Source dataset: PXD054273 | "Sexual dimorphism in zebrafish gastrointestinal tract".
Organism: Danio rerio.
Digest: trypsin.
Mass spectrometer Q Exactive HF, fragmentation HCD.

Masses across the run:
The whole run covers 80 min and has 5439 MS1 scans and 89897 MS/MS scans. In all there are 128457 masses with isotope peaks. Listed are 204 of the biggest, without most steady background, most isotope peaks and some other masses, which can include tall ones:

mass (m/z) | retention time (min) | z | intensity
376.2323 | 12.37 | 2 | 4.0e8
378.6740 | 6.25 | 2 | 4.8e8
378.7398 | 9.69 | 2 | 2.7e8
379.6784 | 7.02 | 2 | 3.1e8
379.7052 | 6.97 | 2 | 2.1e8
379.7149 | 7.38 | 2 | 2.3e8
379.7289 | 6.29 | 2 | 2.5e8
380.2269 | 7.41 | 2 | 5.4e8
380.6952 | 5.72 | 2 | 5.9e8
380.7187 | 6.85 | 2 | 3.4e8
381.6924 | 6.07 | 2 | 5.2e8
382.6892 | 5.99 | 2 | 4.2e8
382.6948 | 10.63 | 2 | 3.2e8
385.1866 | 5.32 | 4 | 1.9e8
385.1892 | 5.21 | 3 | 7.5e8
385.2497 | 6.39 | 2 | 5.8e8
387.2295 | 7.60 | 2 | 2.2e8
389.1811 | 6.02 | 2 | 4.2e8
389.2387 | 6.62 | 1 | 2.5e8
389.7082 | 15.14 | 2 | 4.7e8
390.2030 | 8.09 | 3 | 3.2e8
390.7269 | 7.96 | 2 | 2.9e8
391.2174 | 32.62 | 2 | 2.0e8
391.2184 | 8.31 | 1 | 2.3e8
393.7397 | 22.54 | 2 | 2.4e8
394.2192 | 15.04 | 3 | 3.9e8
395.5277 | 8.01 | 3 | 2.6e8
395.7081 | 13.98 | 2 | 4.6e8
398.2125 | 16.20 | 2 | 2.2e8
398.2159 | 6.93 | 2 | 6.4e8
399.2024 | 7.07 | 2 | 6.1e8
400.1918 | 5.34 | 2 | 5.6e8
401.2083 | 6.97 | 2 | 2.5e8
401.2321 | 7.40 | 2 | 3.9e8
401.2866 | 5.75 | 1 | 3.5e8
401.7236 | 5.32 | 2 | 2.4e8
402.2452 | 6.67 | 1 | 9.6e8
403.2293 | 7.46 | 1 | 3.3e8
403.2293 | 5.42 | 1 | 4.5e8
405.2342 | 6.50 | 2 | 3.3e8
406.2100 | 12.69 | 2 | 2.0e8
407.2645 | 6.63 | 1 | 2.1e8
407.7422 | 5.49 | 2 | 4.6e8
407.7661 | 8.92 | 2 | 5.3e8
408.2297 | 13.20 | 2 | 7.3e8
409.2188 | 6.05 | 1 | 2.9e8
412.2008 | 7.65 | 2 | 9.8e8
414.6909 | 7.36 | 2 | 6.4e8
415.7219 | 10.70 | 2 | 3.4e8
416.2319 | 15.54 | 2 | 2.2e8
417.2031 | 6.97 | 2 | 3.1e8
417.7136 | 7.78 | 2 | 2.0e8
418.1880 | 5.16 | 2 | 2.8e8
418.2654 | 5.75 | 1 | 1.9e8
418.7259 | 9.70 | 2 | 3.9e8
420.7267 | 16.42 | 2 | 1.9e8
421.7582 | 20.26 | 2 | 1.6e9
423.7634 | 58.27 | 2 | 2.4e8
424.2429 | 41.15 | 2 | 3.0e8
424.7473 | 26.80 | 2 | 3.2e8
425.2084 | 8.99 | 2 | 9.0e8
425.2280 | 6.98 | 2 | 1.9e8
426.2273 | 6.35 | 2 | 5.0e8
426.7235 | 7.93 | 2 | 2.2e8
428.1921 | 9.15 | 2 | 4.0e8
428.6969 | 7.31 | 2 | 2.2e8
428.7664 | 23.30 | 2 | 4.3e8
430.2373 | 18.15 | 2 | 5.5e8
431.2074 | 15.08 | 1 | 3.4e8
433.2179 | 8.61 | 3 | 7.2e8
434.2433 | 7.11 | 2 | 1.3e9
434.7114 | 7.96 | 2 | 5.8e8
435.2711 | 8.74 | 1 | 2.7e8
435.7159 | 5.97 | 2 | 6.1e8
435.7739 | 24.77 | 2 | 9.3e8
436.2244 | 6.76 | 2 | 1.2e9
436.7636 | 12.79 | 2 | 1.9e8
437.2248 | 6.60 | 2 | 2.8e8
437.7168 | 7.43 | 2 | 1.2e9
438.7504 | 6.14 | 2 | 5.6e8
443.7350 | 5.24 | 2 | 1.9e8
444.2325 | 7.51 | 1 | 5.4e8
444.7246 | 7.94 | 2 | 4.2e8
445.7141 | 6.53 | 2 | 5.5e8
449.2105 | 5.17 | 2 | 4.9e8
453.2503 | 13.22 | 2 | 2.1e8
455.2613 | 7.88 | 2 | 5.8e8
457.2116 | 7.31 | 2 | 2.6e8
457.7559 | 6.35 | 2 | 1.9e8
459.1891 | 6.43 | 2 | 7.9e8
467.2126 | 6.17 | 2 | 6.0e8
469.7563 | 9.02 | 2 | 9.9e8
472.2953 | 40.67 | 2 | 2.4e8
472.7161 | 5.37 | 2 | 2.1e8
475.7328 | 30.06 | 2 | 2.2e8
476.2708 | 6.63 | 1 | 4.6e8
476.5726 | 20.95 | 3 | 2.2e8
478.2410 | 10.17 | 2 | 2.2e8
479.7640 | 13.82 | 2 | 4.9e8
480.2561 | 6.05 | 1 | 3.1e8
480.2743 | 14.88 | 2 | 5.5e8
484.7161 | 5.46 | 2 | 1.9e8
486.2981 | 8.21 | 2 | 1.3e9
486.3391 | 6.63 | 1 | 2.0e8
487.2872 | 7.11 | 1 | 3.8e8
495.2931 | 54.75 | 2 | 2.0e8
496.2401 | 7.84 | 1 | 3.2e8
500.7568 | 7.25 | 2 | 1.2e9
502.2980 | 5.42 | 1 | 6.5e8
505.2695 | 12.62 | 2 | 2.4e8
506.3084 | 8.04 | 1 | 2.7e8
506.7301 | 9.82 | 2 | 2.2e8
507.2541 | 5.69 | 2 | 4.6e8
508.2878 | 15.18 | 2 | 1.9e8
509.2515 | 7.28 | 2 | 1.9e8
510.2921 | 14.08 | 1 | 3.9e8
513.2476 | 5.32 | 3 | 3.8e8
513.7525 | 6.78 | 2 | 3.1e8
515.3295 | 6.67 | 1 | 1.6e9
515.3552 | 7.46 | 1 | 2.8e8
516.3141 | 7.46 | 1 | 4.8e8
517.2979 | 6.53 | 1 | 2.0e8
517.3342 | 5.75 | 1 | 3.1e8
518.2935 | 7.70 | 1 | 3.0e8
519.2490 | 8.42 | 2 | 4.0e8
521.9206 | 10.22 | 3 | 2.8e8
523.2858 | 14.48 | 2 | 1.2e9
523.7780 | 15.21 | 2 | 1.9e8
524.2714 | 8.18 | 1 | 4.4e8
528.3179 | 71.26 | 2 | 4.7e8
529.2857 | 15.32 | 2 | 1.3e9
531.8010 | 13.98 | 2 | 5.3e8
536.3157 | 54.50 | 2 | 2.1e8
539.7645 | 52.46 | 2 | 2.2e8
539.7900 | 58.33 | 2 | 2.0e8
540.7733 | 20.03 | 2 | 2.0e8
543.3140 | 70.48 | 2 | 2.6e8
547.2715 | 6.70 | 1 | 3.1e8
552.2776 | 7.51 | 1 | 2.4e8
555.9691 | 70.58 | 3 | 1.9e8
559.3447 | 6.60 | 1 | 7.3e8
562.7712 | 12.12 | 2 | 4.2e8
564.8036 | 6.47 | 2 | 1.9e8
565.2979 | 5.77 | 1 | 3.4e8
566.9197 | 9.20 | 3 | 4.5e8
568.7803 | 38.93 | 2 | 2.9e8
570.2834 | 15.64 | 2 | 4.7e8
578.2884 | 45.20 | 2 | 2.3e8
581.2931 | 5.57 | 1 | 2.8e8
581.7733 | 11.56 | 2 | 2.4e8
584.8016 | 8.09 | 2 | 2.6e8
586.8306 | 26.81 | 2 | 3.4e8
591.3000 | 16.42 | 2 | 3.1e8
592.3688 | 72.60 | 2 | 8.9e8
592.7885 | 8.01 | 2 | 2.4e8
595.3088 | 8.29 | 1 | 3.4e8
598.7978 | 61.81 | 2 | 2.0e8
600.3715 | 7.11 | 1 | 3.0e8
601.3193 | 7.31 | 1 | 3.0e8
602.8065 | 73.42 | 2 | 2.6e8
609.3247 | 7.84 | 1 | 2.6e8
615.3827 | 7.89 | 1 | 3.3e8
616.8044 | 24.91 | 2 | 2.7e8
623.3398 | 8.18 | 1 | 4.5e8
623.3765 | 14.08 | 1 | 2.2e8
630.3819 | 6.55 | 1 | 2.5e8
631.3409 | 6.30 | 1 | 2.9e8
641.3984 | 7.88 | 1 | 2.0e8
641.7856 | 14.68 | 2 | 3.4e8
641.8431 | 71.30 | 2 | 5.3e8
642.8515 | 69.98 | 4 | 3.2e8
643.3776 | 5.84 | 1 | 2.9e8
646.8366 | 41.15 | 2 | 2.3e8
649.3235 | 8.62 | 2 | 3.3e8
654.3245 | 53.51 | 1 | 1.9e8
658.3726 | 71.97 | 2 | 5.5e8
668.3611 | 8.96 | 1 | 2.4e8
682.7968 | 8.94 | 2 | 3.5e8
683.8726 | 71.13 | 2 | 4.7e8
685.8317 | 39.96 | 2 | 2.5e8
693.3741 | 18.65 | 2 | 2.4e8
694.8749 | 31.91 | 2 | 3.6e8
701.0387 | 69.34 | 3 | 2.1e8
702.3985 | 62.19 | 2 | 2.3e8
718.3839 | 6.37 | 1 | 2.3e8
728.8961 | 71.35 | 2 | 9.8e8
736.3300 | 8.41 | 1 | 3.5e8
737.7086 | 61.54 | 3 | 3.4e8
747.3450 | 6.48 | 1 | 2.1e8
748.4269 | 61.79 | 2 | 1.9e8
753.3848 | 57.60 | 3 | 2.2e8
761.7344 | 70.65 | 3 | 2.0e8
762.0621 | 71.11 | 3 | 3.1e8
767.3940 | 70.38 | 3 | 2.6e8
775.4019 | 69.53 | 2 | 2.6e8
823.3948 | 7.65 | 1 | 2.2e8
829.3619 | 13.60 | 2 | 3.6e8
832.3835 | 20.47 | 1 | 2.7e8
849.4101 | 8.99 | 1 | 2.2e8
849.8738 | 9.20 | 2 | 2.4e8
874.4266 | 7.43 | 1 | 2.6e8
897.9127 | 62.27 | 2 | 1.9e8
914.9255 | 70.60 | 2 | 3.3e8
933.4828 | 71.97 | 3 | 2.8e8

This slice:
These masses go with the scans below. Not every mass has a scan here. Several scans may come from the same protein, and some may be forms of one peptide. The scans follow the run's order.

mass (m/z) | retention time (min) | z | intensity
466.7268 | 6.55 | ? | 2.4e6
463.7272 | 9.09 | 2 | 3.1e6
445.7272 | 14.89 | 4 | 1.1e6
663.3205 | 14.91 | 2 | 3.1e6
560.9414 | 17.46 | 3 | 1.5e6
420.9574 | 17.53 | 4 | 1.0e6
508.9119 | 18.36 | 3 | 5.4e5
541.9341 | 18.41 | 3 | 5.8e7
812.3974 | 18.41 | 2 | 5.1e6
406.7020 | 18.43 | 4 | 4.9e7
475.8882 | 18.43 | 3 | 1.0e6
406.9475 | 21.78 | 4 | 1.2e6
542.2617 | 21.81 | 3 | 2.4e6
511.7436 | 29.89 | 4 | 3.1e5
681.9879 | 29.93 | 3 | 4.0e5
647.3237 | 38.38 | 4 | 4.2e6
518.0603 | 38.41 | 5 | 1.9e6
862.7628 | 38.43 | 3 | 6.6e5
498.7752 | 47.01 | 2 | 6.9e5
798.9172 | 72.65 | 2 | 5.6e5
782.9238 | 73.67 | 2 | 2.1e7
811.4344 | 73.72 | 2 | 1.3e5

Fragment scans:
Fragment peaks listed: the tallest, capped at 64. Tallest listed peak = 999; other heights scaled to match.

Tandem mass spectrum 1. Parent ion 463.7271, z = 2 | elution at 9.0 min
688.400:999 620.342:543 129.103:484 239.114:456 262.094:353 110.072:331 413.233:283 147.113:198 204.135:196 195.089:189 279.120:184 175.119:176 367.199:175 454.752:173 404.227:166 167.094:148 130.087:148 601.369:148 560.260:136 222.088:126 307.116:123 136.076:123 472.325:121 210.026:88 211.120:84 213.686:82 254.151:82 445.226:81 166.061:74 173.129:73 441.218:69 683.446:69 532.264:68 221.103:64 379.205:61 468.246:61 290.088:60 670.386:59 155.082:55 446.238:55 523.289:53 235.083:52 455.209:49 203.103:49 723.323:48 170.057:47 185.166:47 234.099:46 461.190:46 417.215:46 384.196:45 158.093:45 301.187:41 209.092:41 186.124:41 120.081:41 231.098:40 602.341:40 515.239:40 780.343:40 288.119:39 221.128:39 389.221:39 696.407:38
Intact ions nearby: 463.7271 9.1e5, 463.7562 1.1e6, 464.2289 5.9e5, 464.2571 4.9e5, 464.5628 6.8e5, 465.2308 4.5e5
Rank 1: ESELTYGK - low, 50%
Protein: Hepsin (hpn, A8DZG9), if the peptide is right
Fragment assignments: 147.113 is y1 | 204.135 is y2 | 367.199 is y3 | 468.246 is y4 | 560.260 is b5 | 723.323 is b6 | 780.343 is b7 | 129.103 is y1-18 | 130.087 is y1-17 | 186.124 is y2-18 | 532.264 is a5 | 136.076 is imm. Y

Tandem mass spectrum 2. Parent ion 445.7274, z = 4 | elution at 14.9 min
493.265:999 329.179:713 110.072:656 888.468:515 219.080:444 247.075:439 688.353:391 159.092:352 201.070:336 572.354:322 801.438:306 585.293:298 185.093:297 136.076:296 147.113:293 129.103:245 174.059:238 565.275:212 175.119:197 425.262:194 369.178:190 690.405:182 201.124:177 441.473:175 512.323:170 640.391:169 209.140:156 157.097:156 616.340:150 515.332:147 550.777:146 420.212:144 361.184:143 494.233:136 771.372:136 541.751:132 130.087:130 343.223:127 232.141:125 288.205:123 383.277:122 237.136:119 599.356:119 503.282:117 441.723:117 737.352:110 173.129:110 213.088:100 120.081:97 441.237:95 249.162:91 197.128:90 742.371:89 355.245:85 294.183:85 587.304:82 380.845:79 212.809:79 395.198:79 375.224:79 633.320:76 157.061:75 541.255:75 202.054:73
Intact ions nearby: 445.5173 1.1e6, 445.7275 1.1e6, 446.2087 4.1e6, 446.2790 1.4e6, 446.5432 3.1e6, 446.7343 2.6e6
Rank 1: RVVLGDHDIYNHEGR - low, 45%
Protein: pancreatic elastase (cela1.3, Q6DGW4), if the peptide is right
Fragment assignments: 175.119 is y1 | 232.141 is y2 | 361.184 is y3 | 380.845 is y9^3+ | 355.245 is b3 | 503.282 is b9^2+ | 120.081 is b2-17^2+ | 633.320 is b11-17^2+ | 441.473 is precursor-17^4+ | 110.072 is imm. H | 136.076 is imm. Y | 441.723 is precursor-17^4+ isotope

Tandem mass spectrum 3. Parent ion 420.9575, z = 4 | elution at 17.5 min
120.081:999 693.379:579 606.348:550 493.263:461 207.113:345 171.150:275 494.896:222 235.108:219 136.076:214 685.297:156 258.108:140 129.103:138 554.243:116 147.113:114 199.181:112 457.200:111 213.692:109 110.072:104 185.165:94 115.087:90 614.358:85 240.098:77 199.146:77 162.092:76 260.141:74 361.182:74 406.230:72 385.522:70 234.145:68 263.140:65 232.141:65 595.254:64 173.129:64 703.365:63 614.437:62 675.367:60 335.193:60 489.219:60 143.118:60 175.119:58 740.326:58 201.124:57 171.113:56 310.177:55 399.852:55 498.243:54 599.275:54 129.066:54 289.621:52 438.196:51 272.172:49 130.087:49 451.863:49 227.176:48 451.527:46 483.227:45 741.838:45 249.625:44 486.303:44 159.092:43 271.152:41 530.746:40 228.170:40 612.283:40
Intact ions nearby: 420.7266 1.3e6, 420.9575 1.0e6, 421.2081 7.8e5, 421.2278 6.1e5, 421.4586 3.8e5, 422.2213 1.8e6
Rank 1: VVLGDHD(+57.02)IYNHEGR - low, 55%; alternatively VVLGDH(+57.02)DIYNHEGR - very low, 15%
The site of the modification is ambiguous.
Protein: pancreatic elastase (cela1.3, Q6DGW4), if the peptide is right
Fragment assignments for the leading candidate: 175.119 is y1 | 232.141 is y2 | 361.182 is y3 | 498.243 is y4 | 249.625 is y4^2+ | 612.283 is y5 | 530.746 is y8^2+ | 599.275 is y9^2+ | 399.852 is y9^3+ | 438.196 is y10^3+ | 685.297 is y11^2+ | 457.200 is y11^3+ | 741.838 is y12^2+ | 494.896 is y12^3+ | 199.146 is b2 | 595.254 is y5-17 | 171.150 is a2 | 110.072 is imm. H | 136.076 is imm. Y

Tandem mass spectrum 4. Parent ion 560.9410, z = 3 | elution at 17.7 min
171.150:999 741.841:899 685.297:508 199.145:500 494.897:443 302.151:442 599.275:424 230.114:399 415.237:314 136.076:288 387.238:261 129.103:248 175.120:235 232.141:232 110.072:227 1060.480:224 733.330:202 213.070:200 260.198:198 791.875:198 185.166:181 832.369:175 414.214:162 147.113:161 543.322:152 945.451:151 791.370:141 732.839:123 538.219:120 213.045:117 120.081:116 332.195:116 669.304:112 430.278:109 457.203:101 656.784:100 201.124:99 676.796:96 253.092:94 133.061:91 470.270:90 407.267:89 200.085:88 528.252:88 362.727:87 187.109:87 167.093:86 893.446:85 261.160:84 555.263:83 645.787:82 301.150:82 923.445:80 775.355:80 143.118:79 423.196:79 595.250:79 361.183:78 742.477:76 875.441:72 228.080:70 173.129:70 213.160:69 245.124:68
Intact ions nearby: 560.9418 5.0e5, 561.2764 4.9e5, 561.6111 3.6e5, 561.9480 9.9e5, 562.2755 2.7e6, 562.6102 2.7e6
Rank 1: VVLGDHDIYNH(+57.02)EGR - medium, 75%
Protein: pancreatic elastase (cela1.3, Q6DGW4), if the peptide is right
Fragment assignments: 175.120 is y1 | 232.141 is y2 | 361.183 is y3 | 555.263 is y4 | 669.304 is y5 | 832.369 is y6 | 945.451 is y7 | 1060.480 is y8 | 599.275 is y9^2+ | 656.784 is y10^2+ | 685.297 is y11^2+ | 457.203 is y11^3+ | 741.841 is y12^2+ | 494.897 is y12^3+ | 791.370 is y13^2+ | 199.145 is b2 | 676.796 is y11-17^2+ | 732.839 is y12-18^2+ | 733.330 is y12-17^2+ | 171.150 is a2 | 185.166 is VL-28 internal | 213.160 is VL internal | 253.092 is DH internal | 423.196 is LGDH internal | 110.072 is imm. H | 136.076 is imm. Y | 791.875 is y13^2+ isotope

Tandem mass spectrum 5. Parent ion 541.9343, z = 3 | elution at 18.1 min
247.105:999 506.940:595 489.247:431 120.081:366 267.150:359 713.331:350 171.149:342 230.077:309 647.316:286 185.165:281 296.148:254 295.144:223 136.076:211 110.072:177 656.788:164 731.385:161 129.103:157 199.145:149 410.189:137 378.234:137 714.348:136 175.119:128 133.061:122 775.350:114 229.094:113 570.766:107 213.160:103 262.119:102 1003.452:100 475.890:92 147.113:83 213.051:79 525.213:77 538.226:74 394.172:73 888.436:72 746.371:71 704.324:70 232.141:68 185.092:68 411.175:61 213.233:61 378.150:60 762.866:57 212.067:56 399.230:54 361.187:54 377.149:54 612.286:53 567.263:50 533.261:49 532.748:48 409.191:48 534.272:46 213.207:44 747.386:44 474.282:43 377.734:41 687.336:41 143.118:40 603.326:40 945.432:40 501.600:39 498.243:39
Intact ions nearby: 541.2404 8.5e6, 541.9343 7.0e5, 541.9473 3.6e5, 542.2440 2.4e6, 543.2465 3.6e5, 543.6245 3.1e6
Rank 1: VVLGDHDIYNHEGR - high, 99%
Protein: pancreatic elastase (cela1.3, Q6DGW4)
Fragment assignments: 175.119 is y1 | 232.141 is y2 | 361.187 is y3 | 498.243 is y4 | 612.286 is y5 | 775.350 is y6 | 888.436 is y7 | 570.766 is y9^2+ | 656.788 is y11^2+ | 713.331 is y12^2+ | 475.890 is y12^3+ | 762.866 is y13^2+ | 199.145 is b2 | 704.324 is y12-18^2+ | 603.326 is b6-18 | 171.149 is a2 | 110.072 is imm. H | 136.076 is imm. Y

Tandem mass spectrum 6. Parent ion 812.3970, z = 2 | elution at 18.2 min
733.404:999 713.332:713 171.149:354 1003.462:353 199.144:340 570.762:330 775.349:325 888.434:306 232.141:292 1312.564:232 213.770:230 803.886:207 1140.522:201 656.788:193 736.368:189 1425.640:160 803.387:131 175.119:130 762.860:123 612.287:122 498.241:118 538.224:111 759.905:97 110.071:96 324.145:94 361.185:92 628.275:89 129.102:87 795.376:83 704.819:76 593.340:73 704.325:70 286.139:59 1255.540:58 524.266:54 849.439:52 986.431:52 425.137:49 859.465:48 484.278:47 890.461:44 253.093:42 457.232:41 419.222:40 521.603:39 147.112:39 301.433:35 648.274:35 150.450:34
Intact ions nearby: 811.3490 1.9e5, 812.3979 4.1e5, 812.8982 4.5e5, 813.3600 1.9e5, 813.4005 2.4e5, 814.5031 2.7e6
Same neutral mass as scan 5, in a different charge state and at about the same time. Recurring here: that scan's y4, y5, y6, y7, y9^2+, y11^2+, y12^2+ and y13^2+.
Rank 1: VVLGDHDIYNHEGR - high, 99%
Protein: pancreatic elastase (cela1.3, Q6DGW4)
Fragment assignments: 175.119 is y1 | 232.141 is y2 | 361.185 is y3 | 498.241 is y4 | 612.287 is y5 | 775.349 is y6 | 888.434 is y7 | 1003.462 is y8 | 1140.522 is y9 | 570.762 is y9^2+ | 1255.540 is y10 | 628.275 is y10^2+ | 1312.564 is y11 | 656.788 is y11^2+ | 1425.640 is y12 | 713.332 is y12^2+ | 762.860 is y13^2+ | 199.144 is b2 | 484.278 is b5 | 736.368 is b7 | 849.439 is b8 | 986.431 is y8-17 | 648.274 is y11-17^2+ | 704.325 is y12-18^2+ | 704.819 is y12-17^2+ | 171.149 is a2 | 803.387 is precursor-18^2+ | 803.886 is precursor-17^2+ | 253.093 is DH internal | 286.139 is LGD internal | 110.071 is imm. H

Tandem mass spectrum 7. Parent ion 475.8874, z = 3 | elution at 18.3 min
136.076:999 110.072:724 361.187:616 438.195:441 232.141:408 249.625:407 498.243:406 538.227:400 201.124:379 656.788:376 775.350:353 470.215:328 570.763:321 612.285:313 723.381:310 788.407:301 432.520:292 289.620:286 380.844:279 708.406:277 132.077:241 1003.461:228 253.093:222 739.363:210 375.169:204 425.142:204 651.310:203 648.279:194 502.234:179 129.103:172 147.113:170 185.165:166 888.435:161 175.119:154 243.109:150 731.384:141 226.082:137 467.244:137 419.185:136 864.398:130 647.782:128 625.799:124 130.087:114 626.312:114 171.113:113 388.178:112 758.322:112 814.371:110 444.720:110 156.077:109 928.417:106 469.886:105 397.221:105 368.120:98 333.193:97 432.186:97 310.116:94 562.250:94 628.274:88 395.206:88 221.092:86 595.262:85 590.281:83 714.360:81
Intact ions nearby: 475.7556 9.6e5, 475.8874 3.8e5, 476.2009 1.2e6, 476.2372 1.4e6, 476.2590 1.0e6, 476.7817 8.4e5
Relative to scan 6, this peptide measures about 198.14 Da lighter. The two peak together, so the shorter may have broken off the longer in the ion source. The peaks in common include that scan's y4, y5, y6, y7, y8, y9^2+, y10^2+ and y11^2+. Moved by the same mass: scan 6's b7 to 538.227 (b5 here), b8 to 651.310 (b6 here).
Rank 1: LGDHDIYNHEGR - high, 99%
Protein: pancreatic elastase (cela1.3, Q6DGW4)
Fragment assignments: 175.119 is y1 | 232.141 is y2 | 361.187 is y3 | 498.243 is y4 | 249.625 is y4^2+ | 612.285 is y5 | 775.350 is y6 | 388.178 is y6^2+ | 888.435 is y7 | 444.720 is y7^2+ | 1003.461 is y8 | 502.234 is y8^2+ | 570.763 is y9^2+ | 380.844 is y9^3+ | 628.274 is y10^2+ | 419.185 is y10^3+ | 656.788 is y11^2+ | 438.195 is y11^3+ | 171.113 is b2 | 538.227 is b5 | 651.310 is b6 | 814.371 is b7 | 928.417 is b8 | 595.262 is y5-17 | 758.322 is y6-17 | 562.250 is y9-17^2+ | 647.782 is y11-18^2+ | 648.279 is y11-17^2+ | 469.886 is precursor-18^3+ | 470.215 is precursor-17^3+ | 253.093 is DH internal | 310.116 is GDH internal | 368.120 is DHD internal | 425.142 is GDHD internal | 110.072 is imm. H | 136.076 is imm. Y

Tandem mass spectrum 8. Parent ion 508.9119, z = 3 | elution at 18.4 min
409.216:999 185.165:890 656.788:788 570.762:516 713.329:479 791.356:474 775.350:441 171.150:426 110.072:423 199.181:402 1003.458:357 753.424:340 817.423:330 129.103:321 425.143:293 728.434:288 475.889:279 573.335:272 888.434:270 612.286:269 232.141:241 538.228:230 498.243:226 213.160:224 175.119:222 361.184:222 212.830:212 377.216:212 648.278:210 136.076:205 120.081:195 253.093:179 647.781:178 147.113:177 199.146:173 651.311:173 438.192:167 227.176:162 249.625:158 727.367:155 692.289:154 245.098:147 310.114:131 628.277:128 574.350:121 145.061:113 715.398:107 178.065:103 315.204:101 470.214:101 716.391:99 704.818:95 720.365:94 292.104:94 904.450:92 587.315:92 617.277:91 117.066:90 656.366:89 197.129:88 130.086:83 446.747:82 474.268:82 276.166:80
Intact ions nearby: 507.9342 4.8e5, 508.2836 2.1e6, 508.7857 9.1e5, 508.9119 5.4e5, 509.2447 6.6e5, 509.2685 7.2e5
Compared with scan 6, this peptide measures about 99.07 Da lighter. Shared peaks include that scan's y5, y6, y7, y8, y9^2+, y10^2+, y11^2+ and y12^2+.
Rank 1: VLGDHDIYNHEGR - high, 99%
Protein: pancreatic elastase (cela1.3, Q6DGW4)
Fragment assignments: 175.119 is y1 | 232.141 is y2 | 361.184 is y3 | 498.243 is y4 | 249.625 is y4^2+ | 612.286 is y5 | 775.350 is y6 | 888.434 is y7 | 1003.458 is y8 | 570.762 is y9^2+ | 628.277 is y10^2+ | 656.788 is y11^2+ | 438.192 is y11^3+ | 713.329 is y12^2+ | 475.889 is y12^3+ | 213.160 is b2 | 647.781 is y11-18^2+ | 648.278 is y11-17^2+ | 704.818 is y12-17^2+ | 185.165 is a2 | 253.093 is DH internal | 310.114 is GDH internal | 425.143 is GDHD internal | 110.072 is imm. H | 136.076 is imm. Y

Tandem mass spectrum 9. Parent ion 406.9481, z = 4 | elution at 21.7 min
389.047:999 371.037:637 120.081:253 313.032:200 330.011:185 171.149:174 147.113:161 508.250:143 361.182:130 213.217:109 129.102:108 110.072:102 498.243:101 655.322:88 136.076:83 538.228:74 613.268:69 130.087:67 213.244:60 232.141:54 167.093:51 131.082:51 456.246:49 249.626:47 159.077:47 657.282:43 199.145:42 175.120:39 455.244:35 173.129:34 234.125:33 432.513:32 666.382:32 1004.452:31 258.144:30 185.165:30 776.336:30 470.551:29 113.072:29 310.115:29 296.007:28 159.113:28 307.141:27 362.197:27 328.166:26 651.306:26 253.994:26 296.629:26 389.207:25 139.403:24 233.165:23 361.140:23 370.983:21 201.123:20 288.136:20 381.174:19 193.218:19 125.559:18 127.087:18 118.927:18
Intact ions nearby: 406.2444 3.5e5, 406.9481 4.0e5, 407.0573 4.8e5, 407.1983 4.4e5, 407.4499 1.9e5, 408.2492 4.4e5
Compared with scan 5, the neutral mass is about 0.98 Da heavier. Recurring here: scan 5's b2, y1, y2, y3 and y4. Shifted by that mass, divided by the ion's charge: scan 5's y5 to 613.268, y6 to 776.336, y11^2+ to 657.282.
Rank 1: VVLGDHDIYN(+0.98)HEGR - high, 99%
Protein: pancreatic elastase (cela1.3, Q6DGW4)
Fragment assignments: 175.120 is y1 | 232.141 is y2 | 361.182 is y3 | 498.243 is y4 | 249.626 is y4^2+ | 613.268 is y5 | 307.141 is y5^2+ | 776.336 is y6 | 1004.452 is y8 | 381.174 is y9^3+ | 657.282 is y11^2+ | 199.145 is b2 | 171.149 is a2 | 110.072 is imm. H | 136.076 is imm. Y

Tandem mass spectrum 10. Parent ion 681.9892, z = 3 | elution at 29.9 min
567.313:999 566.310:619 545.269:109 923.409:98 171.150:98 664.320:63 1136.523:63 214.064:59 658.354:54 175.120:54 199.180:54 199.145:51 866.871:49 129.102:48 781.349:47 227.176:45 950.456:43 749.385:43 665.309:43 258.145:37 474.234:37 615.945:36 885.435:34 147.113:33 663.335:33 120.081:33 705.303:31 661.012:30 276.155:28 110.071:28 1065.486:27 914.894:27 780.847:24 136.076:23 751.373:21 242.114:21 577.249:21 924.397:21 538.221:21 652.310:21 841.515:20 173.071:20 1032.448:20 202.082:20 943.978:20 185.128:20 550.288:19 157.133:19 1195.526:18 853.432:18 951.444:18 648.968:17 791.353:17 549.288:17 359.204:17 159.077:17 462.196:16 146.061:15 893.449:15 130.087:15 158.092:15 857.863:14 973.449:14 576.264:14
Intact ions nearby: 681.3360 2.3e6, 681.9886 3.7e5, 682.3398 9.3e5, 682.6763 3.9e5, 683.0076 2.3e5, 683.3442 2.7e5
Compared with scan 5, the neutral mass is about 420.16 Da heavier. Recurring here: that scan's b2. Shifted by that mass, divided by the ion's charge: scan 5's y2 to 652.310 (y5 here), y3 to 781.349 (y6 here), y5 to 1032.448 (y8 here), y6 to 1195.526 (y9 here), y9^2+ to 780.847 (y12^2+ here).
Rank 1: VVLGDHDIYNHEGREQY - fairly high, 90%
Protein: pancreatic elastase (cela1.3, Q6DGW4)
Fragment assignments: 652.310 is y5 | 781.349 is y6 | 1032.448 is y8 | 1195.526 is y9 | 780.847 is y12^2+ | 866.871 is y14^2+ | 923.409 is y15^2+ | 615.945 is y15^3+ | 648.968 is y16^3+ | 199.145 is b2 | 857.863 is y14-18^2+ | 914.894 is y15-17^2+ | 171.150 is a2 | 110.071 is imm. H | 136.076 is imm. Y

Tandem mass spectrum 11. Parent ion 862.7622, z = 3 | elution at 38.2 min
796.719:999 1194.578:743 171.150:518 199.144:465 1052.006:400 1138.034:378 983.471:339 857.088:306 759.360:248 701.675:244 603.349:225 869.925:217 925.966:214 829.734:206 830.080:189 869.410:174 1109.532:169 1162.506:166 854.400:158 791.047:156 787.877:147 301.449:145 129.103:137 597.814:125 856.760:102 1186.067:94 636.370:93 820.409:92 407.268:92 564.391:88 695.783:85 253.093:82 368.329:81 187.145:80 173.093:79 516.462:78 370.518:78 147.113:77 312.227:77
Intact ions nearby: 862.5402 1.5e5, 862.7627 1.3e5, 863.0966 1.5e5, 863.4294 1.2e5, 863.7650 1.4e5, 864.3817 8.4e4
Relative to scan 10, this peptide measures about 542.32 Da heavier. Shared peaks include scan 10's b2. Moved by the same mass, divided by the ion's charge: that scan's y12^2+ to 1052.006 (y17^2+ here), y14^2+ to 1138.034 (y19^2+ here), y15^2+ to 1194.578 (y20^2+ here), y15^3+ to 796.719 (y20^3+ here), y16^3+ to 829.734 (y21^3+ here).
Rank 1: VVLGDHDIYNHEGREQYISVSR - fairly high, 90%
Protein: pancreatic elastase (cela1.3, Q6DGW4)
Fragment assignments: 597.814 is y10^2+ | 787.877 is y13^2+ | 869.410 is y14^2+ | 925.966 is y15^2+ | 983.471 is y16^2+ | 1052.006 is y17^2+ | 1109.532 is y18^2+ | 1138.034 is y19^2+ | 1194.578 is y20^2+ | 796.719 is y20^3+ | 829.734 is y21^3+ | 199.144 is b2 | 312.227 is b3 | 1186.067 is y20-17^2+ | 171.150 is a2 | 856.760 is precursor-18^3+ | 857.088 is precursor-17^3+ | 253.093 is DH internal

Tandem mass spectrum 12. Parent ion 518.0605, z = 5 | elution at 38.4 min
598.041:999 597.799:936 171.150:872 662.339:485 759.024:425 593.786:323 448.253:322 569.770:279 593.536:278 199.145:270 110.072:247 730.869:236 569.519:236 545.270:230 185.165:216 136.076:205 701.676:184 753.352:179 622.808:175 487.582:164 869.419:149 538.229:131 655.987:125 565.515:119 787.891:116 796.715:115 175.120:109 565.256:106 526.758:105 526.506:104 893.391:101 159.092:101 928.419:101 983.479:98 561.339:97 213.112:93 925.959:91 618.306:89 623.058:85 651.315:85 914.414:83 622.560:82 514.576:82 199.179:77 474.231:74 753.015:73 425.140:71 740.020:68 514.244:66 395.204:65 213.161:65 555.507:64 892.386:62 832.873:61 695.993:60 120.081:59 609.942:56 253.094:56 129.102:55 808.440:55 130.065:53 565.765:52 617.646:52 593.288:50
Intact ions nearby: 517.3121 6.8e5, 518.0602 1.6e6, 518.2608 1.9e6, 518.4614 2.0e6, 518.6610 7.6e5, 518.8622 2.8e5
Same neutral mass as scan 11, in a different charge state and at about the same time. Shared peaks include that scan's b2, y13^2+, y14^2+, y15^2+, y16^2+ and y20^3+.
Rank 1: VVLGDHDIYNHEGREQYISVSR - high, 99%
Protein: pancreatic elastase (cela1.3, Q6DGW4)
Fragment assignments: 175.120 is y1 | 448.253 is y4 | 561.339 is y5 | 662.339 is y11^2+ | 730.869 is y12^2+ | 487.582 is y12^3+ | 787.891 is y13^2+ | 869.419 is y14^2+ | 925.959 is y15^2+ | 617.646 is y15^3+ | 983.479 is y16^2+ | 655.987 is y16^3+ | 701.676 is y17^3+ | 740.020 is y18^3+ | 759.024 is y19^3+ | 796.715 is y20^3+ | 199.145 is b2 | 171.150 is a2 | 185.165 is VL-28 internal | 213.161 is VL internal | 253.094 is DH internal | 110.072 is imm. H | 136.076 is imm. Y

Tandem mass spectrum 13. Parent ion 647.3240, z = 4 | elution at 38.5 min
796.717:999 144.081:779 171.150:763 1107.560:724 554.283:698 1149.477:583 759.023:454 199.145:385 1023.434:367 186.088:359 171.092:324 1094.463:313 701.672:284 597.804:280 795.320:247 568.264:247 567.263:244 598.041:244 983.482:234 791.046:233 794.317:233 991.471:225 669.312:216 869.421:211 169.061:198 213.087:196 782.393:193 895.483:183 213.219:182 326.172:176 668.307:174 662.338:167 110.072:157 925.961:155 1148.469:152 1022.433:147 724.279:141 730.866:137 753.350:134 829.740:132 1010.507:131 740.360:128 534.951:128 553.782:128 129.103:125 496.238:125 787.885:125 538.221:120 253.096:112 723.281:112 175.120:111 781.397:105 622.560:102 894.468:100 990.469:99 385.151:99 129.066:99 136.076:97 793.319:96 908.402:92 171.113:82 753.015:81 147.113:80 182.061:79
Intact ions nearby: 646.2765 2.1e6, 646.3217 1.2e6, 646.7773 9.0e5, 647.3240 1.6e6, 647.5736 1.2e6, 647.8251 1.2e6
The same neutral mass as scan 12, at another charge and at about the same time. Shared peaks include scan 12's y12^2+, y13^2+, y14^2+, y15^2+, y16^2+, y17^3+, y19^3+ and y20^3+.
Rank 1: VVLGDHDIYNHEGREQYISVSR - high, 99%
Protein: pancreatic elastase (cela1.3, Q6DGW4)
Fragment assignments: 175.120 is y1 | 662.338 is y11^2+ | 730.866 is y12^2+ | 787.885 is y13^2+ | 869.421 is y14^2+ | 925.961 is y15^2+ | 983.482 is y16^2+ | 701.672 is y17^3+ | 759.023 is y19^3+ | 796.717 is y20^3+ | 829.740 is y21^3+ | 622.560 is y21^4+ | 199.145 is b2 | 171.150 is a2 | 110.072 is imm. H | 136.076 is imm. Y

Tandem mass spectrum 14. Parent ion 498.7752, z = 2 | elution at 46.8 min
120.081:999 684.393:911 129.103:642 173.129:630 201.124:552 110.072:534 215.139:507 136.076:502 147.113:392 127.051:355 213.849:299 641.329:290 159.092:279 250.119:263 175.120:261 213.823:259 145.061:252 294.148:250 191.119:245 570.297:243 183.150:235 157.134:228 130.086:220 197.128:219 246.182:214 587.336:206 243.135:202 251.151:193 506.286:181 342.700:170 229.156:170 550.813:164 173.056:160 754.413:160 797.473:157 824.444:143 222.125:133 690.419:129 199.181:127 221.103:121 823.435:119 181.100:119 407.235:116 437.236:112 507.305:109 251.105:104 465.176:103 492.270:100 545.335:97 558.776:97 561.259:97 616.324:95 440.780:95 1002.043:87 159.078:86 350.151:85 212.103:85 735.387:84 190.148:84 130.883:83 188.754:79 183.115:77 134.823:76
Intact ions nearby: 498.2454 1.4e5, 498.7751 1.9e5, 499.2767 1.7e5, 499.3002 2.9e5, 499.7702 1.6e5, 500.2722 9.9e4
Rank 1: ELLAYIM(+15.99)K - high, 99%
Protein: Alanine--glyoxylate aminotransferase (agxtb, Q6PHK4)
Fragment assignments: 147.113 is y1 | 294.148 is y2 | 407.235 is y3 | 570.297 is y4 | 641.329 is y5 | 754.413 is y6 | 243.135 is b2 | 129.103 is y1-18 | 130.086 is y1-17 | 690.419 is y6-64 | 215.139 is a2 | 136.076 is imm. Y

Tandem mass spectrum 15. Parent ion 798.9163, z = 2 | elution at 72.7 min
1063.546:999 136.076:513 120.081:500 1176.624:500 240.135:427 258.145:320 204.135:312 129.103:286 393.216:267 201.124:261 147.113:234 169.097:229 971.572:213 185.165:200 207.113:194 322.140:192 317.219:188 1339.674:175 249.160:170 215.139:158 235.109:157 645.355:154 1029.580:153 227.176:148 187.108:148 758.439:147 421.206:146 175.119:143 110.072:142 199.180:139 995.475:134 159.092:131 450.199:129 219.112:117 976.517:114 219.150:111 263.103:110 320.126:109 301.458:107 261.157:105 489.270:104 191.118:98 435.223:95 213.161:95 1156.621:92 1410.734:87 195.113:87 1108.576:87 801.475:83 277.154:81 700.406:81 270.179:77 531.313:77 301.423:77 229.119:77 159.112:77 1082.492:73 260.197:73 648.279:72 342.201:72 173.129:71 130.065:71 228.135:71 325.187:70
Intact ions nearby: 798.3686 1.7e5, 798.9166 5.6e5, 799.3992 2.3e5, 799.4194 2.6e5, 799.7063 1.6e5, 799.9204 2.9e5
Rank 1: VSAYISW(+31.99)INDVIGK - fairly high, 90%
Protein: pancreatic elastase (cela1.3, Q6DGW4)
Fragment assignments: 147.113 is y1 | 204.135 is y2 | 317.219 is y3 | 531.313 is y5 | 645.355 is y6 | 758.439 is y7 | 976.517 is y8 | 1063.546 is y9 | 1176.624 is y10 | 1339.674 is y11 | 1410.734 is y12 | 187.108 is b2 | 258.145 is b3 | 421.206 is b4 | 129.103 is y1-18 | 169.097 is b2-18 | 240.135 is b3-18 | 159.112 is a2 | 393.216 is a4 | 173.129 is IS-28 internal | 185.165 is VI-28 internal | 201.124 is IS internal | 207.113 is AY-28 internal | 213.161 is VI internal | 228.135 is IN internal | 235.109 is AY internal | 249.160 is YI-28 internal | 270.179 is VIG internal | 277.154 is YI internal | 322.140 is SAY internal | 435.223 is SAYI internal | 136.076 is imm. Y | 159.092 is imm. W

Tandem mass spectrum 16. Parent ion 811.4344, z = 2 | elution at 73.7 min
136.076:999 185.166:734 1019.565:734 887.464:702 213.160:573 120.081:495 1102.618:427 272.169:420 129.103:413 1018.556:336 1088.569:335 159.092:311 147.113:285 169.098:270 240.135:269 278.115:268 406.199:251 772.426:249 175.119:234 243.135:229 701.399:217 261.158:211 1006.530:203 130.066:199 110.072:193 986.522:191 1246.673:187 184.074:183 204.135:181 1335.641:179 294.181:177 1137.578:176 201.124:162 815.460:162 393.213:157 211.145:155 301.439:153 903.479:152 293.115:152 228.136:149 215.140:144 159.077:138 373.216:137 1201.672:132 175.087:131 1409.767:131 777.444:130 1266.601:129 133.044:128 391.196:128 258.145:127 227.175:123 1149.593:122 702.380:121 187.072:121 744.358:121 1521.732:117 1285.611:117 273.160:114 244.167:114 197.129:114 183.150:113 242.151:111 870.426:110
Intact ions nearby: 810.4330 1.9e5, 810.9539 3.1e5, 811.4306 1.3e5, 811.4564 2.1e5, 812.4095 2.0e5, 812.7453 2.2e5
Relative to scan 15, the neutral mass is about 25.04 Da heavier. Shared peaks include scan 15's b3, y1 and y2. Shifted by that mass: scan 15's y9 to 1088.569, y10 to 1201.672.
Rank 1: VSAYISWIND(+57.02)VIGK - medium, 70%
Protein: pancreatic elastase (cela1.3, Q6DGW4), if the peptide is right
Fragment assignments: 147.113 is y1 | 204.135 is y2 | 702.380 is y6 | 815.460 is y7 | 1088.569 is y9 | 1201.672 is y10 | 258.145 is b3 | 129.103 is y1-18 | 169.098 is b2-18 | 240.135 is b3-18 | 136.076 is imm. Y | 159.092 is imm. W

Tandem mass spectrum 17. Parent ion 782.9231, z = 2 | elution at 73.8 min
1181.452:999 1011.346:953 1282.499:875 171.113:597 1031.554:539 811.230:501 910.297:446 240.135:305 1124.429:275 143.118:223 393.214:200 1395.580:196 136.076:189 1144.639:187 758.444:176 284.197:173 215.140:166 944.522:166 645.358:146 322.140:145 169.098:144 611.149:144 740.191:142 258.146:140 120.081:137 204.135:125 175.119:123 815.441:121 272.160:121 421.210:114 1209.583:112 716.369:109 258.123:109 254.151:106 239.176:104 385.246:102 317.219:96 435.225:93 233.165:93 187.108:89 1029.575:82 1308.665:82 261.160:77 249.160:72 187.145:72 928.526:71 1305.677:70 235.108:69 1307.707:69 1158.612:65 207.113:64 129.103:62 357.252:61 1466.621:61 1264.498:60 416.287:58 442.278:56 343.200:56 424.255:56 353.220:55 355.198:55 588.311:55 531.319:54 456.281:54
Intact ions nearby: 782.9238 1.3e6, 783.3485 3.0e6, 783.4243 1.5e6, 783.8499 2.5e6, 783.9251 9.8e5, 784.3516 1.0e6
Compared with scan 15, this peptide measures about 31.99 Da lighter. Recurring here: that scan's b2, b3, b4, y2, y3, y5, y6 and y7. Shifted by that mass: that scan's y8 to 944.522, y9 to 1031.554, y10 to 1144.639, y11 to 1307.707.
Rank 1: VSAYISWINDVIGK - high, 99%
Protein: pancreatic elastase (cela1.3, Q6DGW4)
Fragment assignments: 204.135 is y2 | 317.219 is y3 | 416.287 is y4 | 531.319 is y5 | 645.358 is y6 | 758.444 is y7 | 944.522 is y8 | 1031.554 is y9 | 1144.639 is y10 | 1307.707 is y11 | 187.108 is b2 | 258.146 is b3 | 421.210 is b4 | 129.103 is y1-18 | 169.098 is b2-18 | 240.135 is b3-18 | 393.214 is a4 | 322.140 is SAY internal | 435.225 is SAYI internal | 136.076 is imm. Y

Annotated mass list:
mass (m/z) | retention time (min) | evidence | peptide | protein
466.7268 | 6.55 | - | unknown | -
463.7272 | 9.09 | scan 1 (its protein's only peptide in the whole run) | ESELTYGK (only a guess) | hpn, if the peptide is right (rests on one peptide)
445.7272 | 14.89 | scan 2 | RVVLGDHDIYNHEGR (only a guess) | cela1.3, if the peptide is right
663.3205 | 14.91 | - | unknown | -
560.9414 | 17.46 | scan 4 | VVLGDHDIYNH(+57.02)EGR (uncertain) | cela1.3, if the peptide is right
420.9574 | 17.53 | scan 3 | VVLGDHD(+57.02)IYNHEGR (uncertain) | cela1.3, if the peptide is right
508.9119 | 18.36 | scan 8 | VLGDHDIYNHEGR | cela1.3
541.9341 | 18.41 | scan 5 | VVLGDHDIYNHEGR | cela1.3
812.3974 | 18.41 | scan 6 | VVLGDHDIYNHEGR | cela1.3
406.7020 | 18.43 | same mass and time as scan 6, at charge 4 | VVLGDHDIYNHEGR | cela1.3
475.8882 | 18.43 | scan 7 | LGDHDIYNHEGR | cela1.3
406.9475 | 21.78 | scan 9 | VVLGDHDIYN(+0.98)HEGR | cela1.3
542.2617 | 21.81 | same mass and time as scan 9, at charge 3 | VVLGDHDIYN(+0.98)HEGR | cela1.3
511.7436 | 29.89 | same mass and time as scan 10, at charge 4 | VVLGDHDIYNHEGREQY | cela1.3
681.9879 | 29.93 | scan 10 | VVLGDHDIYNHEGREQY | cela1.3
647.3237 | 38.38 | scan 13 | VVLGDHDIYNHEGREQYISVSR | cela1.3
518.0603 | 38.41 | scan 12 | VVLGDHDIYNHEGREQYISVSR | cela1.3
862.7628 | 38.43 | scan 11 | VVLGDHDIYNHEGREQYISVSR | cela1.3
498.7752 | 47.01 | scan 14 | ELLAYIM(+15.99)K | agxtb
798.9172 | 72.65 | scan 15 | VSAYISW(+31.99)INDVIGK | cela1.3
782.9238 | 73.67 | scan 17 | VSAYISWINDVIGK | cela1.3
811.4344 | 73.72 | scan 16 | VSAYISWIND(+57.02)VIGK (uncertain) | cela1.3, if the peptide is right

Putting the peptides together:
- Scans 5, 6, 7, 8, 9, 10, 11, 12, 13, 15 and 17: 6 peptides of pancreatic elastase (cela1.3, Q6DGW4). These scans cover residues 84-105 and 254-267 of its 267 residues. Scans 2, 3, 4 and 16 may belong here too.